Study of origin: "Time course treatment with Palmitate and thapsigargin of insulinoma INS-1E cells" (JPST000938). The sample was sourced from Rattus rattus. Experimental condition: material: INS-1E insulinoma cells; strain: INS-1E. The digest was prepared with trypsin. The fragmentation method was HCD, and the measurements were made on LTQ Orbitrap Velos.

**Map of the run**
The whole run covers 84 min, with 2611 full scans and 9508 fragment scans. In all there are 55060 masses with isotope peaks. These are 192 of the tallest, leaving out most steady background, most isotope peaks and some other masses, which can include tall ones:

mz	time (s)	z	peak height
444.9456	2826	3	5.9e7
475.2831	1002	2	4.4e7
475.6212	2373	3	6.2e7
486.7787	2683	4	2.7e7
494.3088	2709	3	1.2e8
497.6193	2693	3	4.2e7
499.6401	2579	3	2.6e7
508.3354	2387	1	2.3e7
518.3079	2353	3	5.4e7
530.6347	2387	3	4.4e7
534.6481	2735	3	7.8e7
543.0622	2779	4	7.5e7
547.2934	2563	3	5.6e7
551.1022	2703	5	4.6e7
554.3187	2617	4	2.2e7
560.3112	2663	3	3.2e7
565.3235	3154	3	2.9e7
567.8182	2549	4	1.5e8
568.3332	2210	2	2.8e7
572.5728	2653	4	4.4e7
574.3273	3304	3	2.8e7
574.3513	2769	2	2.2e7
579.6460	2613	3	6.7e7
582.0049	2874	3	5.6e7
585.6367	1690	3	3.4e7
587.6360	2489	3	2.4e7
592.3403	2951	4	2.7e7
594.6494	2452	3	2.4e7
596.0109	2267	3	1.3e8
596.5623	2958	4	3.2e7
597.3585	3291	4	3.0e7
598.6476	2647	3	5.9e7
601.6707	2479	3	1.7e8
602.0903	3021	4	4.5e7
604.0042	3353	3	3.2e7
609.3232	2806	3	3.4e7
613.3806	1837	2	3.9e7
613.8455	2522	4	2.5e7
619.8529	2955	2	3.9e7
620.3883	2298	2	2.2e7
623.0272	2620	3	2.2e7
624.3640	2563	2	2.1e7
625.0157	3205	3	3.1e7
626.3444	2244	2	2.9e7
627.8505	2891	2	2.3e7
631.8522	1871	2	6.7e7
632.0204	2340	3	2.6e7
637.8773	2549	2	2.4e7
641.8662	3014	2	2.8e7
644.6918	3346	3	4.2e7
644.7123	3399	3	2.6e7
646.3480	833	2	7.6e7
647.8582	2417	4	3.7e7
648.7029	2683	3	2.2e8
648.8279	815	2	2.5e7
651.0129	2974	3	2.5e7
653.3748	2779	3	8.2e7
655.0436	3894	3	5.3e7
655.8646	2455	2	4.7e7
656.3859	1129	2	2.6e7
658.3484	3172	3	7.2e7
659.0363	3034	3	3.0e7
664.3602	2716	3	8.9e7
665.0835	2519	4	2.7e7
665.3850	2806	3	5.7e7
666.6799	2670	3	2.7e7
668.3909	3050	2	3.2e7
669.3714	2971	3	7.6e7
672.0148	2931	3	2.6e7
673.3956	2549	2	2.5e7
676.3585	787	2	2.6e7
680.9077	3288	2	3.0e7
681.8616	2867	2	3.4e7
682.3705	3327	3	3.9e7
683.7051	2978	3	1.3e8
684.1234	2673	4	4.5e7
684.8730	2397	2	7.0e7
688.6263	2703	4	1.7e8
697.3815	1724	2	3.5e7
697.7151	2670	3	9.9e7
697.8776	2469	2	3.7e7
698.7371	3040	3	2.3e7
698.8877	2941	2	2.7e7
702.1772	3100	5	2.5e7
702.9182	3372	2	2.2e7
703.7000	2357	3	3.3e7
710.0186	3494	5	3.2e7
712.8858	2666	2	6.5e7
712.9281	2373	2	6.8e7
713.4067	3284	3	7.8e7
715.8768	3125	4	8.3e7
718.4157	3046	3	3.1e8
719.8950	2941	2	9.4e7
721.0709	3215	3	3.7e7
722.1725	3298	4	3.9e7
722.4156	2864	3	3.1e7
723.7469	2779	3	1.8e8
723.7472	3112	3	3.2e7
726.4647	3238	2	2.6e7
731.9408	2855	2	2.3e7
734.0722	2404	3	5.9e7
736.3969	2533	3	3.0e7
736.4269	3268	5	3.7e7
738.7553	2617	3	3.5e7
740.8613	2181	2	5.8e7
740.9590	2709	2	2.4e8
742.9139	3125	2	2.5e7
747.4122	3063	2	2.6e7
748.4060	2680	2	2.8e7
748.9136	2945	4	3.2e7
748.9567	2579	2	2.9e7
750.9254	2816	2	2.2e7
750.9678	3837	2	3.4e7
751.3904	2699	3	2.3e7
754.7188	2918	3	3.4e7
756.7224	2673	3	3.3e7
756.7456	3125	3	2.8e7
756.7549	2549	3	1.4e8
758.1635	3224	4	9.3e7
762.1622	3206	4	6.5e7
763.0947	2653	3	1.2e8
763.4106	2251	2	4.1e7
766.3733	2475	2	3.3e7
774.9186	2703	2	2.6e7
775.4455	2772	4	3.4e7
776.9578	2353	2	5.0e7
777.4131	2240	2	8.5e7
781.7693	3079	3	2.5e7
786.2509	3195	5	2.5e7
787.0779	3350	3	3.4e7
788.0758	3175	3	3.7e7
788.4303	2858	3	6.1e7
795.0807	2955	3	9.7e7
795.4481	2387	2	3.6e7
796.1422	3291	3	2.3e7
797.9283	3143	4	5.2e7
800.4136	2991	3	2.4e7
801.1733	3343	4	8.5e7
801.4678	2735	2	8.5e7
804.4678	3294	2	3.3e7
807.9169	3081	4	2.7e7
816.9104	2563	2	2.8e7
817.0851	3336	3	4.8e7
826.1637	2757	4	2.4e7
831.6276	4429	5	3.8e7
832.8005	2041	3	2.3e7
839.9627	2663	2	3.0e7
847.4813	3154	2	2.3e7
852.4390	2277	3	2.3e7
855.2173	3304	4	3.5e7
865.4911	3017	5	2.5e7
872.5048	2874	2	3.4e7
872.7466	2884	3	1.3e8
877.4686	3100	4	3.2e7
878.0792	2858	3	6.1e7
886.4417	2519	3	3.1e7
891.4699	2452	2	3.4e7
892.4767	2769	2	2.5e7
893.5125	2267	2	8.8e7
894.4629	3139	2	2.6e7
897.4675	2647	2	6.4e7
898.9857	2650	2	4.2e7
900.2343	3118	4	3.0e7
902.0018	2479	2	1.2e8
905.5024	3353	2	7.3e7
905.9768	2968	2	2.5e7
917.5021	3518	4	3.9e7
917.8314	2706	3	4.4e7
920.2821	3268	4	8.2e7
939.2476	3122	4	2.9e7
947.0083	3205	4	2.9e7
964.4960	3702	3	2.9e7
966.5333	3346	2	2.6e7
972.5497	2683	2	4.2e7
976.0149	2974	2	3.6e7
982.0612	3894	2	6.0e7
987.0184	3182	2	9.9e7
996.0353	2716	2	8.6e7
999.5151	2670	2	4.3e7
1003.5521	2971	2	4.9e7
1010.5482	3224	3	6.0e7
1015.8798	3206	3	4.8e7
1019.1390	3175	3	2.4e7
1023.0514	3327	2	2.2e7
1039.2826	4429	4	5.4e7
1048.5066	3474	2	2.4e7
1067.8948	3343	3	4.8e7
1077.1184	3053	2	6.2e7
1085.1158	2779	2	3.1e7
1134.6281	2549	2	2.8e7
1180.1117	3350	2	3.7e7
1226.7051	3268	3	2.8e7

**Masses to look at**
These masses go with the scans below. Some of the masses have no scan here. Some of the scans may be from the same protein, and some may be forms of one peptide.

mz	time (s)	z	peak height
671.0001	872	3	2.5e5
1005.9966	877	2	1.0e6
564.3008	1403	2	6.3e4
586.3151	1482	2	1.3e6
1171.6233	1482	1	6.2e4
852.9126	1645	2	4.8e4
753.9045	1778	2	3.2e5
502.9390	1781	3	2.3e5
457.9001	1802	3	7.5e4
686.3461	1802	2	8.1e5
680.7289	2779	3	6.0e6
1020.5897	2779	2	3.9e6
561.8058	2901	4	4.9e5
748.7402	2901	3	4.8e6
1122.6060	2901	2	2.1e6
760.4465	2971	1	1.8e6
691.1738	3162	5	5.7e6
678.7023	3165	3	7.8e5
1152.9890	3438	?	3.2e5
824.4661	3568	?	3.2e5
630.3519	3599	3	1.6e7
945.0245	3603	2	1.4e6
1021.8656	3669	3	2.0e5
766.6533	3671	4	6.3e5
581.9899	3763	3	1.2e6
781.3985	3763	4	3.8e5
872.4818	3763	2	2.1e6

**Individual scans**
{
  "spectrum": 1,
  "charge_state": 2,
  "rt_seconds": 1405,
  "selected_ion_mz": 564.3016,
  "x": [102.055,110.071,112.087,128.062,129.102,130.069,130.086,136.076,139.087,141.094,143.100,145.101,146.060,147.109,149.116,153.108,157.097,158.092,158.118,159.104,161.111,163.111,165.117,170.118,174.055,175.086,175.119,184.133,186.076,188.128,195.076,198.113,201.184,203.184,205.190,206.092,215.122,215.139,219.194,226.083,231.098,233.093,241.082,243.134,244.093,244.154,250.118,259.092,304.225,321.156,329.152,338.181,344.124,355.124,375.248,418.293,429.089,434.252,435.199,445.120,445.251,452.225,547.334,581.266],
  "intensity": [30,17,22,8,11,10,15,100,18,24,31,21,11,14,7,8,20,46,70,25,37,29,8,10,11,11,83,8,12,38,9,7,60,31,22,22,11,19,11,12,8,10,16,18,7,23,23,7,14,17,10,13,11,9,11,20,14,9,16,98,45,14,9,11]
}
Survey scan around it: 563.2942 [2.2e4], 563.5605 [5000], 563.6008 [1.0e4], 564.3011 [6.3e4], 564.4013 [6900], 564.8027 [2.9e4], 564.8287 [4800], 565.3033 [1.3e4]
Leading candidate: unidentified

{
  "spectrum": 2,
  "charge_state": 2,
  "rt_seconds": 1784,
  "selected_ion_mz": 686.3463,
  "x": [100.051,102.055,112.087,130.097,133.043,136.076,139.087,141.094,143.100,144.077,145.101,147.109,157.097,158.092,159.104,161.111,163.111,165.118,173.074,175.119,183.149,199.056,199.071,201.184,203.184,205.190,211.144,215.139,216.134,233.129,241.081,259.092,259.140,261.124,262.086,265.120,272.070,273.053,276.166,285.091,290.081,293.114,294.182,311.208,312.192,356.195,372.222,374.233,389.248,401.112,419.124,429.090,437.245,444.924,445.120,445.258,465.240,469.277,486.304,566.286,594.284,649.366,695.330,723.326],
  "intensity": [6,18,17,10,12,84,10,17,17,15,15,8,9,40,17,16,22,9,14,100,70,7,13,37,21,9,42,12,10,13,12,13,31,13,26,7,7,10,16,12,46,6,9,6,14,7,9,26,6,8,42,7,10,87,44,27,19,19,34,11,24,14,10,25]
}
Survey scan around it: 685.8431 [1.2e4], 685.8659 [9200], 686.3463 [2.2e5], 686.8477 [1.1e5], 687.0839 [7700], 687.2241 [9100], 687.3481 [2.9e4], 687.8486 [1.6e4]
Leading candidate: [iTRAQ8plex]-C[Carbamidomethyl]EEYPLTR, 99%
Ions assigned: 102.055 -> imm(E), 112.087 -> imm(R-NH3), 133.043 -> imm(C(cam)), 136.076 -> imm(Y), 158.092 -> y1-NH3, 175.119 -> y1, 259.140 -> y2-NH3, 276.166 -> y2, 294.182 -> int. PLT-H2O, 312.192 -> int. PLT, 372.222 -> y3-NH3, 389.248 -> y3, 437.245 -> a1, 465.240 -> b1, 469.277 -> y4-NH3, 486.304 -> y4, 566.286 -> a2, 594.284 -> b2, 649.366 -> y5, 695.330 -> a3, 723.326 -> b3

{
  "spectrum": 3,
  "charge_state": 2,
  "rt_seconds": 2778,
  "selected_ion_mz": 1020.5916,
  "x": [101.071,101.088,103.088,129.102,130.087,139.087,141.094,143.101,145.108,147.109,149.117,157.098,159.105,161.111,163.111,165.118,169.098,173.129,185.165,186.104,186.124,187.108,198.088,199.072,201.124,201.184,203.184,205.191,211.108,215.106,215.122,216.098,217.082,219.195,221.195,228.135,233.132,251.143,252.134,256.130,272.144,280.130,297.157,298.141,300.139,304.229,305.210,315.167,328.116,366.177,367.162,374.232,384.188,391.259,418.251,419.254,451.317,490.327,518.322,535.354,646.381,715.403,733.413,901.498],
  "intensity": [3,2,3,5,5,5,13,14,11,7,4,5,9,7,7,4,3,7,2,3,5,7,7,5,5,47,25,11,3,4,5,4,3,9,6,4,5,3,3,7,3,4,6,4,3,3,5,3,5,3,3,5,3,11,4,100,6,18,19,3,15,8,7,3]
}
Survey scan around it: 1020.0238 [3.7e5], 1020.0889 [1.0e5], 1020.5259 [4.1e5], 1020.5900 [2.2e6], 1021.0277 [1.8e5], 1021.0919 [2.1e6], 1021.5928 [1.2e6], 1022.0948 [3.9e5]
Leading candidate: [iTRAQ8plex]-NVQSVSIVDTELK[iTRAQ8plex], 90%
Ions assigned: 101.071 -> imm(Q), 297.157 -> int. VQS-H2O, 305.210 -> cleaved tag, 315.167 -> int. VQS, 391.259 -> a1, 419.254 -> b1, 451.317 -> y1, 490.327 -> a2, 518.322 -> b2, 646.381 -> b3, 715.403 -> b4-H2O, 733.413 -> b4, 901.498 -> b6-H2O

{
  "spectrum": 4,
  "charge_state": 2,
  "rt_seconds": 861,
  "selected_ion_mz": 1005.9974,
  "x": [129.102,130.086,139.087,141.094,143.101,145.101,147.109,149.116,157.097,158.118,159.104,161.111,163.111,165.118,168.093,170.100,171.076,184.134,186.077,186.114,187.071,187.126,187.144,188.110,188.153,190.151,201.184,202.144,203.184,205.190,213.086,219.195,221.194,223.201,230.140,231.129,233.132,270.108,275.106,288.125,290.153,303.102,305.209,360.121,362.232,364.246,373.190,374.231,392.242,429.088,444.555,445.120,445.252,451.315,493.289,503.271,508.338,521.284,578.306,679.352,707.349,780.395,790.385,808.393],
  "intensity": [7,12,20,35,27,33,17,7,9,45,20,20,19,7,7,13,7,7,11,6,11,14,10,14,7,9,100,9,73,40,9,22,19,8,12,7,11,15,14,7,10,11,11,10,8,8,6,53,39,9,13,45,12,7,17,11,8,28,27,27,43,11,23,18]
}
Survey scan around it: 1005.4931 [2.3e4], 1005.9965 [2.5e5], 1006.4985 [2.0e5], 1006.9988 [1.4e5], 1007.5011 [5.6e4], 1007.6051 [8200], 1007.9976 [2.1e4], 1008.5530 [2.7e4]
Leading candidate: [iTRAQ8plex]-SEGETIM[Oxidation]SSNM[Oxidation]GK[iTRAQ8plex], 99%
Ions assigned: 305.209 -> cleaved tag, 364.246 -> a1, 392.242 -> b1, 451.315 -> y1, 493.289 -> a2, 503.271 -> b2-H2O, 508.338 -> y2, 521.284 -> b2, 578.306 -> b3, 679.352 -> a4, 707.349 -> b4, 780.395 -> a5, 790.385 -> b5-H2O, 808.393 -> b5

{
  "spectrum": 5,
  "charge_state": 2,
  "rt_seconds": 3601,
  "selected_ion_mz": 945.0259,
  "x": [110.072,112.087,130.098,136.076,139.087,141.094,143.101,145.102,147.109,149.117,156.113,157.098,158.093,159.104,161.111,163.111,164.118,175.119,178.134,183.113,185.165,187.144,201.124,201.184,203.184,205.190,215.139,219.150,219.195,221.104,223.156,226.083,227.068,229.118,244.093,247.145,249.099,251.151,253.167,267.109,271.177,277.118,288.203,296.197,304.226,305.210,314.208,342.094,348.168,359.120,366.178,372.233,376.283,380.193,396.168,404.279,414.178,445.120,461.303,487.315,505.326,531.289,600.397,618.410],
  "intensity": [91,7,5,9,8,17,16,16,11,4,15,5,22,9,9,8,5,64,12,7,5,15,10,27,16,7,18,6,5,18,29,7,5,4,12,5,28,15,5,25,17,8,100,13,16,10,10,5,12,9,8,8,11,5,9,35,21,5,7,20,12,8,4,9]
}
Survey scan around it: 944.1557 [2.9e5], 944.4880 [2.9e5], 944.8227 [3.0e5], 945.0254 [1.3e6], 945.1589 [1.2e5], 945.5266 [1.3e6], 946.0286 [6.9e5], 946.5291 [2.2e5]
Leading candidate: [iTRAQ8plex]-VTLVFEHIDQDLR, 80% / [iTRAQ8plex]-EK[iTRAQ8plex]YSLEQDIR, 15%
Ions assigned, assuming the first: 110.072 -> imm(H), 112.087 -> imm(R-NH3), 158.093 -> y1-NH3, 175.119 -> y1, 187.144 -> int. TL-CO, 201.124 -> int. ID-CO, 215.139 -> int. TL, 219.150 -> int. VF-CO, 223.156 -> int. HI-CO, 229.118 -> int. ID, 244.093 -> int. DQ, 247.145 -> int. VF, 249.099 -> int. EH-H2O, 251.151 -> int. HI, 267.109 -> int. EH, 271.177 -> y2-NH3, 277.118 -> int. FE, 288.203 -> y2, 296.197 -> int. TLV-H2O, 305.210 -> cleaved tag, 314.208 -> int. TLV, 359.120 -> int. DQD, 366.178 -> int. HID, 376.283 -> a1, 380.193 -> y6(2+), 396.168 -> int. FEH-H2O, 404.279 -> b1, 414.178 -> int. FEH, 487.315 -> b2-H2O, 505.326 -> b2, 531.289 -> y4, 600.397 -> b3-H2O, 618.410 -> b3

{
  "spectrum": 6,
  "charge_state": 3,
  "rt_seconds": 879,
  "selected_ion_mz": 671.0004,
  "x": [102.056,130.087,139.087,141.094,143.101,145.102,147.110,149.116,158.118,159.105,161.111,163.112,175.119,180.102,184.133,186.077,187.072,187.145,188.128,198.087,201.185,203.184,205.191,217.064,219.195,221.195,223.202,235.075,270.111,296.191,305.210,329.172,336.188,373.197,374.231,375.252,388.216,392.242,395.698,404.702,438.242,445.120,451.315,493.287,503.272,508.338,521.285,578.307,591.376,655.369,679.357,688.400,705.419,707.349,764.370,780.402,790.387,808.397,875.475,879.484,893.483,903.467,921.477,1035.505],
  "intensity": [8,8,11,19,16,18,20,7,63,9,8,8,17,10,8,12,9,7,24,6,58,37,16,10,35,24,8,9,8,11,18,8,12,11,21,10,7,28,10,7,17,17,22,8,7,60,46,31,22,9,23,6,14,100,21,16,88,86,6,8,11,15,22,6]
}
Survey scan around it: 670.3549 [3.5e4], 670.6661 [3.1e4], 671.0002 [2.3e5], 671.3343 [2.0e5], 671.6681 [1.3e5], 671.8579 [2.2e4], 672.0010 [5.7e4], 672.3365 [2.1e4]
Same neutral mass as scan 4, in a different charge state and at about the same time. The peaks in common include scan 4's b1, b2, b3, b4, b5, y1 and y2.
Leading candidate: [iTRAQ8plex]-SEGETIM[Oxidation]SSNM[Oxidation]GK[iTRAQ8plex], 99%
Ions assigned: 102.056 -> imm(E), 187.072 -> int. EG, 217.064 -> int. M[Oxidation]S-H2O, 235.075 -> int. M[Oxidation]S, 305.210 -> cleaved tag, 392.242 -> b1, 451.315 -> y1, 493.287 -> a2, 503.272 -> b2-H2O, 508.338 -> y2, 521.285 -> b2, 578.307 -> b3, 591.376 -> y3-CH4SO, 655.369 -> y3, 679.357 -> a4, 705.419 -> y4-CH4SO, 707.349 -> b4, 780.402 -> a5, 790.387 -> b5-H2O, 808.397 -> b5, 879.484 -> y6-CH4SO, 893.483 -> a6, 903.467 -> b6-H2O, 921.477 -> b6

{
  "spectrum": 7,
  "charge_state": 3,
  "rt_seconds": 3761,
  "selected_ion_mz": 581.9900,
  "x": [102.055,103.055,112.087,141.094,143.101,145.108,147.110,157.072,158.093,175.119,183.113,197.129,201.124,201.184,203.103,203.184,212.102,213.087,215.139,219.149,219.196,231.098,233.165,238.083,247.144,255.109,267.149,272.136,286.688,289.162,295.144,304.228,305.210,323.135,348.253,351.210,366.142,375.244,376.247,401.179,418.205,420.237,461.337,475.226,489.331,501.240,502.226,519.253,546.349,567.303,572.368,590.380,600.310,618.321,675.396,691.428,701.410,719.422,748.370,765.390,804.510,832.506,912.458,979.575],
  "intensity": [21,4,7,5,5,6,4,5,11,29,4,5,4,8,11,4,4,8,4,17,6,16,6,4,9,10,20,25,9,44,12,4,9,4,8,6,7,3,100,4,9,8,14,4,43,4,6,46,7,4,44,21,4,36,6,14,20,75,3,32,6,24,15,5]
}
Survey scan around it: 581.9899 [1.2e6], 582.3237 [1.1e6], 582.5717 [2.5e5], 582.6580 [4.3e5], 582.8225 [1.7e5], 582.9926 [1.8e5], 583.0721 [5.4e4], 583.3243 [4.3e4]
Leading candidate: [iTRAQ8plex]-ALTELFFVTENR, 99%
Ions assigned: 102.055 -> imm(E), 112.087 -> imm(R-NH3), 158.093 -> y1-NH3, 175.119 -> y1, 183.113 -> int. VT-H2O, 197.129 -> int. LT-H2O, 201.124 -> int. VT, 203.103 -> int. TE-CO, 213.087 -> int. TE-H2O, 215.139 -> int. LT, 219.149 -> int. FV-CO, 231.098 -> int. TE, 247.144 -> int. FV, 267.149 -> int. FF-CO, 272.136 -> y2-NH3, 289.162 -> y2, 295.144 -> int. FF, 305.210 -> cleaved tag, 348.253 -> a1, 376.247 -> b1, 401.179 -> y3-NH3, 418.205 -> y3, 461.337 -> a2, 489.331 -> b2, 501.240 -> y4-H2O, 502.226 -> y4-NH3, 519.253 -> y4, 572.368 -> b3-H2O, 590.380 -> b3, 600.310 -> y5-H2O, 618.321 -> y5, 691.428 -> a4, 701.410 -> b4-H2O, 719.422 -> b4, 748.370 -> y6-NH3, 765.390 -> y6, 804.510 -> a5, 832.506 -> b5, 912.458 -> y7, 979.575 -> b6

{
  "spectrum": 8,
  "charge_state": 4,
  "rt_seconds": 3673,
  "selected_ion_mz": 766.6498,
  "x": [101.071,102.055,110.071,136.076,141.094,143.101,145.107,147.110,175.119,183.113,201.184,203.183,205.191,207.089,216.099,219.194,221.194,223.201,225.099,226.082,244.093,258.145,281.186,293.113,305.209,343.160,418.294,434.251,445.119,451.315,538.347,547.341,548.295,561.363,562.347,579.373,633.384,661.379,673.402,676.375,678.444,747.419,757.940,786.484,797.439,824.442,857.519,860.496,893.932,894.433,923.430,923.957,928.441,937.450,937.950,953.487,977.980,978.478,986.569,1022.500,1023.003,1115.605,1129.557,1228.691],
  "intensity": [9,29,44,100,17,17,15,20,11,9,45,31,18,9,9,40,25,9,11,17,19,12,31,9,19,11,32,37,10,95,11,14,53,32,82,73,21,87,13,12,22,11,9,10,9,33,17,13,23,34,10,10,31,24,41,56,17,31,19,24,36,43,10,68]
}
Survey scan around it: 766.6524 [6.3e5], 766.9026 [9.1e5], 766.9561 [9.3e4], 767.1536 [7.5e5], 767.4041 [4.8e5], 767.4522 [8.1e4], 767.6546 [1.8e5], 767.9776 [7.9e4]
Leading candidate: [iTRAQ8plex]-ENLYEYGESFIHSVAVNEVQK[iTRAQ8plex], 99%
Ions assigned: 101.071 -> imm(Q), 102.055 -> imm(E), 110.071 -> imm(H), 136.076 -> imm(Y), 207.089 -> int. HS-H2O, 216.099 -> int. NE-CO, 225.099 -> int. HS, 226.082 -> int. NE-H2O, 244.093 -> int. NE, 258.145 -> int. SVA, 293.113 -> int. YE, 305.209 -> cleaved tag, 343.160 -> int. VNE, 434.251 -> b1, 451.315 -> y1, 548.295 -> b2, 561.363 -> y2-H2O, 562.347 -> y2-NH3, 579.373 -> y2, 633.384 -> a3, 661.379 -> b3, 678.444 -> y3, 824.442 -> b4, 893.932 -> b12(2+), 894.433 -> b12(2+)+i, 928.441 -> b13-H2O(2+), 937.450 -> b13(2+), 937.950 -> b13(2+)+i, 953.487 -> b5, 977.980 -> b14-H2O(2+), 978.478 -> b14-NH3(2+), 1022.500 -> b15(2+), 1023.003 -> b15(2+)+i

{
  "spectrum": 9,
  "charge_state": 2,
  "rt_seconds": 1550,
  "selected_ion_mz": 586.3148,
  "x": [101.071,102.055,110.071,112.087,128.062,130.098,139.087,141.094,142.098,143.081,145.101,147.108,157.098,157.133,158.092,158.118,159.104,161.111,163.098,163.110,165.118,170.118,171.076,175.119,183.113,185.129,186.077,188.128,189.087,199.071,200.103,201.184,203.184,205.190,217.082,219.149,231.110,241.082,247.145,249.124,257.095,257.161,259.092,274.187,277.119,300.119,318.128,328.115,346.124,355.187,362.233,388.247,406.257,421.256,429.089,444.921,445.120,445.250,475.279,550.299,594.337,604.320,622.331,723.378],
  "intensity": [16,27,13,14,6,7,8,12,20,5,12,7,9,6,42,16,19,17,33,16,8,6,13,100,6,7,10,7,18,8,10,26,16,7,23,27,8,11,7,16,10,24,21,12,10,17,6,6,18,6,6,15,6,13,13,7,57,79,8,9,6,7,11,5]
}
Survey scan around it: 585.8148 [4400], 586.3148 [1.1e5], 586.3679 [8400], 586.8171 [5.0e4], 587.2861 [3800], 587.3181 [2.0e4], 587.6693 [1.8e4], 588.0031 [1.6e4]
Leading candidate: [iTRAQ8plex]-TSEEFVR, 99%
Ions assigned: 102.055 -> imm(E), 112.087 -> imm(R-NH3), 158.092 -> y1-NH3, 175.119 -> y1, 257.161 -> y2-NH3, 274.187 -> y2, 328.115 -> int. SEE-H2O, 346.124 -> int. SEE, 406.257 -> b1, 421.256 -> y3, 475.279 -> b2-H2O, 550.299 -> y4, 594.337 -> a3, 604.320 -> b3-H2O, 622.331 -> b3

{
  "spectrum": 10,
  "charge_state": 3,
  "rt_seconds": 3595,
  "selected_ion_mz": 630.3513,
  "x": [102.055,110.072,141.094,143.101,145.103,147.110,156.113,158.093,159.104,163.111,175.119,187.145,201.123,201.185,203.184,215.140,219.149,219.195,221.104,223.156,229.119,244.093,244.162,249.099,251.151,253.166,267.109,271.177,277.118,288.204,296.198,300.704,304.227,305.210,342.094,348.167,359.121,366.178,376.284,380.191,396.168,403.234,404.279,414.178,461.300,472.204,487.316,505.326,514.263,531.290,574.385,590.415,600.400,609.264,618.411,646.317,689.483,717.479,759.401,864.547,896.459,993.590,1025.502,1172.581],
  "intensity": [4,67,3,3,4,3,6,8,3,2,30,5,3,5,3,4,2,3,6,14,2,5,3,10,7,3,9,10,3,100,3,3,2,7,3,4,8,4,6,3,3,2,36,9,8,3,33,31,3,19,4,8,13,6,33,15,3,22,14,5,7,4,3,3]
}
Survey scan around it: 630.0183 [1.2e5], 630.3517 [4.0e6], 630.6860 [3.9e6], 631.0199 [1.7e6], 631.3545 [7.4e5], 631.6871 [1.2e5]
Leading candidate: [iTRAQ8plex]-VTLVFEHIDQDLR, 99%
Ions assigned: 102.055 -> imm(E), 110.072 -> imm(H), 158.093 -> y1-NH3, 175.119 -> y1, 187.145 -> int. TL-CO, 201.123 -> int. ID-CO, 215.140 -> int. TL, 223.156 -> int. HI-CO, 229.119 -> int. ID, 244.093 -> int. DQ, 249.099 -> int. EH-H2O, 251.151 -> int. HI, 267.109 -> int. EH, 271.177 -> y2-NH3, 277.118 -> int. FE, 288.204 -> y2, 305.210 -> cleaved tag, 359.121 -> int. DQD, 366.178 -> int. HID, 376.284 -> a1, 380.191 -> int. EHI, 396.168 -> int. FEH-H2O, 403.234 -> y3, 404.279 -> b1, 414.178 -> int. FEH, 472.204 -> int. IDQD, 487.316 -> b2-H2O, 505.326 -> b2, 514.263 -> y4-NH3, 531.290 -> y4, 590.415 -> a3, 600.400 -> b3-H2O, 618.411 -> b3, 646.317 -> y5, 689.483 -> a4, 717.479 -> b4, 759.401 -> y6, 864.547 -> b5, 896.459 -> y7, 993.590 -> b6, 1025.502 -> y8, 1172.581 -> y9

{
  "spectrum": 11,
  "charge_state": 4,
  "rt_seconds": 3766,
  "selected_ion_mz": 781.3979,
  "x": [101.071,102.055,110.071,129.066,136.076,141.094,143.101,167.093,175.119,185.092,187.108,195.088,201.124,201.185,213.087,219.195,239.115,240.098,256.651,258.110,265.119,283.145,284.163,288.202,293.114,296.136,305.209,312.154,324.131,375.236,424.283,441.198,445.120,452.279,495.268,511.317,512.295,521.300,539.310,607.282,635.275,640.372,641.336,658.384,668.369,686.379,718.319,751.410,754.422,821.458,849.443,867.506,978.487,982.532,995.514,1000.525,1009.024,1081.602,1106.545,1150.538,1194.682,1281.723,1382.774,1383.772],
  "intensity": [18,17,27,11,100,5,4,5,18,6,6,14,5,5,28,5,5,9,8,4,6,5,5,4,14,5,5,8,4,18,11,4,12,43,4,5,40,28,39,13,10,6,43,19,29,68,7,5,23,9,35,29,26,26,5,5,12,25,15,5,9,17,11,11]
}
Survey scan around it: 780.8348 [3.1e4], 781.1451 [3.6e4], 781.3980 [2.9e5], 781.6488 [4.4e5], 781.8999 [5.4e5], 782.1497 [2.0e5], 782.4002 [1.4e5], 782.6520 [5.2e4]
Leading candidate: [iTRAQ8plex]-FSFYEQPDVEGHTSIVDLIEHSIR, 99%
Ions assigned: 101.071 -> imm(Q), 102.055 -> imm(E), 110.071 -> imm(H), 136.076 -> imm(Y), 167.093 -> int. GH-CO, 175.119 -> y1, 185.092 -> int. PD-CO, 195.088 -> int. GH, 201.124 -> int. SI, 213.087 -> int. PD, 239.115 -> int. HT, 240.098 -> int. EQ-H2O, 256.651 -> y4(2+), 258.110 -> int. EQ, 265.119 -> int. YE-CO, 288.202 -> y2, 293.114 -> int. YE, 296.136 -> int. GHT, 305.209 -> cleaved tag, 312.154 -> int. PDV, 324.131 -> int. EGH, 375.236 -> y3, 424.283 -> a1, 441.198 -> int. PDVE, 452.279 -> b1, 495.268 -> y4-NH3, 511.317 -> a2, 512.295 -> y4, 521.300 -> b2-H2O, 539.310 -> b2, 635.275 -> int. PDVEGH, 641.336 -> y5, 658.384 -> a3, 668.369 -> b3-H2O, 686.379 -> b3, 751.410 -> y13-H2O(2+), 754.422 -> y6, 821.458 -> a4, 849.443 -> b4, 867.506 -> y7, 978.487 -> b5, 982.532 -> y8, 1009.024 -> y18(2+), 1081.602 -> y9, 1106.545 -> b6, 1194.682 -> y10, 1281.723 -> y11, 1382.774 -> y12, 1383.772 -> y12+i

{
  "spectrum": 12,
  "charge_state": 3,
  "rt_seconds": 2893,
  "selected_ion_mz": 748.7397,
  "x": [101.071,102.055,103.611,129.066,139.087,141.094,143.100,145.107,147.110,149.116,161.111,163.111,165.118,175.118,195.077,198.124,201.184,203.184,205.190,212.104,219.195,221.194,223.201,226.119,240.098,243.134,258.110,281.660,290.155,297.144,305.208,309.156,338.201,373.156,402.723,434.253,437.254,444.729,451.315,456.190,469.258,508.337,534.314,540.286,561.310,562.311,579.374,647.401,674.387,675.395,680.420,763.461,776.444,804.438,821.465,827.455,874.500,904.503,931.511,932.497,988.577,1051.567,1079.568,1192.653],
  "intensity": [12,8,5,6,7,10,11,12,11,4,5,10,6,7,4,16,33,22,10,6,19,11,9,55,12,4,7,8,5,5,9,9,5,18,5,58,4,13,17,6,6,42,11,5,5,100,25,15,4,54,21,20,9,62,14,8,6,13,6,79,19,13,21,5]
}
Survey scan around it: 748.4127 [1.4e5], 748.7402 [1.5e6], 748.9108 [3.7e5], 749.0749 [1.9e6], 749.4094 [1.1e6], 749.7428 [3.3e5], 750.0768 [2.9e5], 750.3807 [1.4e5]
Leading candidate: [iTRAQ8plex]-EQIEQFIPQM[Oxidation]TAGK[iTRAQ8plex], 99%
Ions assigned: 101.071 -> imm(Q), 102.055 -> imm(E), 129.066 -> int. AG, 198.124 -> int. PQ-CO, 226.119 -> int. PQ, 240.098 -> int. EQ-H2O, 243.134 -> int. IE, 258.110 -> int. EQ, 305.208 -> cleaved tag, 373.156 -> int. PQM[Oxidation], 434.253 -> b1, 451.315 -> y1, 469.258 -> y6-H2O(2+), 508.337 -> y2, 534.314 -> a2, 562.311 -> b2, 579.374 -> y3, 647.401 -> a3, 675.395 -> b3, 680.420 -> y4, 763.461 -> y5-CH4SO, 776.444 -> a4, 804.438 -> b4, 827.455 -> y5, 904.503 -> a5, 932.497 -> b5, 988.577 -> y7-CH4SO, 1051.567 -> a6, 1079.568 -> b6, 1192.653 -> b7

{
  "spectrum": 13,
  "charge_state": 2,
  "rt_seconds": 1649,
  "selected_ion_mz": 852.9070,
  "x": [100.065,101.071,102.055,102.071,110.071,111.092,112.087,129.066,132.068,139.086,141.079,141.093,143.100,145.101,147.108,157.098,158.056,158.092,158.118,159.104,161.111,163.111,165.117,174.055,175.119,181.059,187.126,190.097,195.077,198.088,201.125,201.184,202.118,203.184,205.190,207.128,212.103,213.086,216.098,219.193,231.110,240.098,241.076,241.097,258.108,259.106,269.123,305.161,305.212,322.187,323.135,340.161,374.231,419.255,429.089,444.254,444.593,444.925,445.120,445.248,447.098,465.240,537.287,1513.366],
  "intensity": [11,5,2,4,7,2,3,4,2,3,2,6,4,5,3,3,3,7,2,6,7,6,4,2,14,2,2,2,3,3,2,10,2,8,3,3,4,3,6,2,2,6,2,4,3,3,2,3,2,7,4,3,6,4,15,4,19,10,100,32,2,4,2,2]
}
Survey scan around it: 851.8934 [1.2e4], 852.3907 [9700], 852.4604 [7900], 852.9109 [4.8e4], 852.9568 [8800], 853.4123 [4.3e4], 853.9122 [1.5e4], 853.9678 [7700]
Leading candidate: unassigned

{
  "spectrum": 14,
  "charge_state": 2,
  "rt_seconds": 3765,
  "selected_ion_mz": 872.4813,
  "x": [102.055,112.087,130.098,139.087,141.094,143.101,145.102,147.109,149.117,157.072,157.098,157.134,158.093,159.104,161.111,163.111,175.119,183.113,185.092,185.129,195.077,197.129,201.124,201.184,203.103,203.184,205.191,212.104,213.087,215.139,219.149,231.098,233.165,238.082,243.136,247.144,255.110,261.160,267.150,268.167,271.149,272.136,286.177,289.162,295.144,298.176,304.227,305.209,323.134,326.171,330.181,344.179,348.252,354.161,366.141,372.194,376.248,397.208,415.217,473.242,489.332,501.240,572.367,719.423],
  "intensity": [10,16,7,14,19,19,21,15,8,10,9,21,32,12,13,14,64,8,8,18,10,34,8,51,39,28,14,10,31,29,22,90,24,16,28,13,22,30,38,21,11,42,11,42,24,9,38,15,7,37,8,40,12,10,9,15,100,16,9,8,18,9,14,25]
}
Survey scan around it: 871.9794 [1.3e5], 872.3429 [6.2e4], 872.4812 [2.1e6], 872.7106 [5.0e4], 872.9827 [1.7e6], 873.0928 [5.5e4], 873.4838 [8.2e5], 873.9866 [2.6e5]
Same neutral mass as scan 7, in a different charge state and at about the same time. The peaks in common include that scan's b1, b2, b4, y1 and y2.
Leading candidate: [iTRAQ8plex]-ALTELFFVTENR, 90%
Ions assigned: 102.055 -> imm(E), 112.087 -> imm(R-NH3), 158.093 -> y1-NH3, 175.119 -> y1, 271.149 -> y2-H2O, 272.136 -> y2-NH3, 289.162 -> y2, 305.209 -> cleaved tag, 326.171 -> int. LTE-H2O, 344.179 -> int. LTE, 348.252 -> a1, 376.248 -> b1, 489.332 -> b2, 501.240 -> y4-H2O, 572.367 -> b3-H2O, 719.423 -> b4

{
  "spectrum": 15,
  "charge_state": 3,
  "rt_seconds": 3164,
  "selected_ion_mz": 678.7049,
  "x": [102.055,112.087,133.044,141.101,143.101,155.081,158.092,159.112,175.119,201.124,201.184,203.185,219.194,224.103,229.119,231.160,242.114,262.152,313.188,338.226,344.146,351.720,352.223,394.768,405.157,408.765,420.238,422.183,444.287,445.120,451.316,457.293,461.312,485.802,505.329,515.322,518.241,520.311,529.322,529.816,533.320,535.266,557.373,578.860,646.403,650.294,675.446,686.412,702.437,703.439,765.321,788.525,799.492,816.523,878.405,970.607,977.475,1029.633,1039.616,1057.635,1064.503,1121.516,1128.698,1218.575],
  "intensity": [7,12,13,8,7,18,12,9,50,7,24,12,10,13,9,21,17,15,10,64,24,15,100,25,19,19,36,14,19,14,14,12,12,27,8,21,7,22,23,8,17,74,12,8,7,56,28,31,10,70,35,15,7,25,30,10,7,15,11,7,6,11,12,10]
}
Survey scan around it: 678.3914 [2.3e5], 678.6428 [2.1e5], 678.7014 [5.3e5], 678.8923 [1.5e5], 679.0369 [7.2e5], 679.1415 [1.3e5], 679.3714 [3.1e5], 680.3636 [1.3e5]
Leading candidate: [iTRAQ8plex]-RLEIPGSVLDDLC[Carbamidomethyl]SR, 99%
Ions assigned: 102.055 -> imm(E), 112.087 -> imm(R-NH3), 133.044 -> imm(C(cam)), 155.081 -> int. PG, 158.092 -> y1-NH3, 175.119 -> y1, 201.124 -> int. LD-CO, 224.103 -> int. PGS-H2O, 229.119 -> int. LD, 231.160 -> b1(2+), 242.114 -> int. PGS, 262.152 -> y2, 344.146 -> int. LDD, 352.223 -> b3(2+), 405.157 -> y3-NH3, 408.765 -> b4(2+), 422.183 -> y3, 457.293 -> b5(2+), 461.312 -> b1, 485.802 -> b6(2+), 518.241 -> y4-NH3, 520.311 -> b7-H2O(2+), 529.322 -> b7(2+), 529.816 -> b7(2+)+i, 535.266 -> y4, 557.373 -> b2-NH3, 578.860 -> b8(2+), 650.294 -> y5, 675.446 -> a3, 686.412 -> b3-NH3, 703.439 -> b3, 765.321 -> y6, 788.525 -> a4, 799.492 -> b4-NH3, 816.523 -> b4, 878.405 -> y7, 970.607 -> b6, 977.475 -> y8, 1029.633 -> a7, 1039.616 -> b7-H2O, 1057.635 -> b7, 1064.503 -> y9, 1121.516 -> y10, 1218.575 -> y11

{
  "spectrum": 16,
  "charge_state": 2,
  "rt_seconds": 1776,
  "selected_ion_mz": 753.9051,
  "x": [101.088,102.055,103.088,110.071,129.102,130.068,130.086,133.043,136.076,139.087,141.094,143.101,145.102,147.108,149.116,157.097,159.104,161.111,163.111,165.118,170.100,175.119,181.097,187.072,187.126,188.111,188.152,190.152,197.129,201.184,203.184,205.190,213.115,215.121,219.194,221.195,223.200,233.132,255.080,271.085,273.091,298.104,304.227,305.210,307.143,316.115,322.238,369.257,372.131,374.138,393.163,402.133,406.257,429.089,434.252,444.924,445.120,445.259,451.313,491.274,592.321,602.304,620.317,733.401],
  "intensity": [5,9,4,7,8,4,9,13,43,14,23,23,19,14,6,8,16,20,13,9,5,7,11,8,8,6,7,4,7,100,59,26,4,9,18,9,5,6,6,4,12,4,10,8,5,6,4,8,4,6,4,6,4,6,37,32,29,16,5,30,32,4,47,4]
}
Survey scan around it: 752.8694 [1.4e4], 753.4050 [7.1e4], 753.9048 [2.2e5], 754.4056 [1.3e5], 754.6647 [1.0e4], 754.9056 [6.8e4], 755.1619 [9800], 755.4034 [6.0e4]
Leading candidate: [iTRAQ8plex]-EGEIYC[Carbamidomethyl]K[iTRAQ8plex], 99%
Ions assigned: 102.055 -> imm(E), 133.043 -> imm(C(cam)), 136.076 -> imm(Y), 305.210 -> cleaved tag, 406.257 -> a1, 434.252 -> b1, 451.313 -> y1, 491.274 -> b2, 592.321 -> a3, 602.304 -> b3-H2O, 620.317 -> b3, 733.401 -> b4

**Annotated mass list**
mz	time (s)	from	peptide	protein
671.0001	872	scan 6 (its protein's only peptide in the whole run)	[iTRAQ8plex]-SEGETIM[Oxidation]SSNM[Oxidation]GK[iTRAQ8plex]	Arcn1 (rests on one peptide)
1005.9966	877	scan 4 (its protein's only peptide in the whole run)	[iTRAQ8plex]-SEGETIM[Oxidation]SSNM[Oxidation]GK[iTRAQ8plex]	Arcn1 (rests on one peptide)
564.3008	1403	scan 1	not assigned	-
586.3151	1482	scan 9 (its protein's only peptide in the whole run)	[iTRAQ8plex]-TSEEFVR	Lrba (rests on one peptide)
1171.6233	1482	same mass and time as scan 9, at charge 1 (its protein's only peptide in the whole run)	[iTRAQ8plex]-TSEEFVR	Lrba (rests on one peptide)
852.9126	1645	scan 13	not assigned	-
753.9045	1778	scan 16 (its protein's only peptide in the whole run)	[iTRAQ8plex]-EGEIYC[Carbamidomethyl]K[iTRAQ8plex]	Csrp2 (rests on one peptide)
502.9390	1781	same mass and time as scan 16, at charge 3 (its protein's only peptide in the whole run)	[iTRAQ8plex]-EGEIYC[Carbamidomethyl]K[iTRAQ8plex]	Csrp2 (rests on one peptide)
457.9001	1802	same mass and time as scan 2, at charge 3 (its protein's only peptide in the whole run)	[iTRAQ8plex]-C[Carbamidomethyl]EEYPLTR	Nup205 (rests on one peptide)
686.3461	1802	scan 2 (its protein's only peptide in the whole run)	[iTRAQ8plex]-C[Carbamidomethyl]EEYPLTR	Nup205 (rests on one peptide)
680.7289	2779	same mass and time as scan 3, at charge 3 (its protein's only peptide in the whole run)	[iTRAQ8plex]-NVQSVSIVDTELK[iTRAQ8plex]	Trip13 (rests on one peptide)
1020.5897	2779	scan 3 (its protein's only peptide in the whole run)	[iTRAQ8plex]-NVQSVSIVDTELK[iTRAQ8plex]	Trip13 (rests on one peptide)
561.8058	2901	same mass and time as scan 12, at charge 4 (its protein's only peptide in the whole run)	[iTRAQ8plex]-EQIEQFIPQM[Oxidation]TAGK[iTRAQ8plex]	Acadl (rests on one peptide)
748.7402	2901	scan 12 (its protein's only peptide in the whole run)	[iTRAQ8plex]-EQIEQFIPQM[Oxidation]TAGK[iTRAQ8plex]	Acadl (rests on one peptide)
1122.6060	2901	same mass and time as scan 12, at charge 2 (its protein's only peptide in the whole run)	[iTRAQ8plex]-EQIEQFIPQM[Oxidation]TAGK[iTRAQ8plex]	Acadl (rests on one peptide)
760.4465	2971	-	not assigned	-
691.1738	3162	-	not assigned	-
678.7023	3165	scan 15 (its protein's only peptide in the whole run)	[iTRAQ8plex]-RLEIPGSVLDDLC[Carbamidomethyl]SR	Dcp2 (rests on one peptide)
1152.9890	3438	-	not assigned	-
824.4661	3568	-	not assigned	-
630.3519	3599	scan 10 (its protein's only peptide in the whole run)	[iTRAQ8plex]-VTLVFEHIDQDLR	Cdk4 (rests on one peptide)
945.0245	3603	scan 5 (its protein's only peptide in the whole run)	[iTRAQ8plex]-VTLVFEHIDQDLR (uncertain)	Cdk4, if the peptide is right (rests on one peptide)
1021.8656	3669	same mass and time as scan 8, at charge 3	[iTRAQ8plex]-ENLYEYGESFIHSVAVNEVQK[iTRAQ8plex]	Peg3
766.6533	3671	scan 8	[iTRAQ8plex]-ENLYEYGESFIHSVAVNEVQK[iTRAQ8plex]	Peg3
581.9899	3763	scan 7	[iTRAQ8plex]-ALTELFFVTENR	Zzef1
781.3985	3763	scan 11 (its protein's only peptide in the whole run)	[iTRAQ8plex]-FSFYEQPDVEGHTSIVDLIEHSIR	Socs6 (rests on one peptide)
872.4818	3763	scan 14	[iTRAQ8plex]-ALTELFFVTENR	Zzef1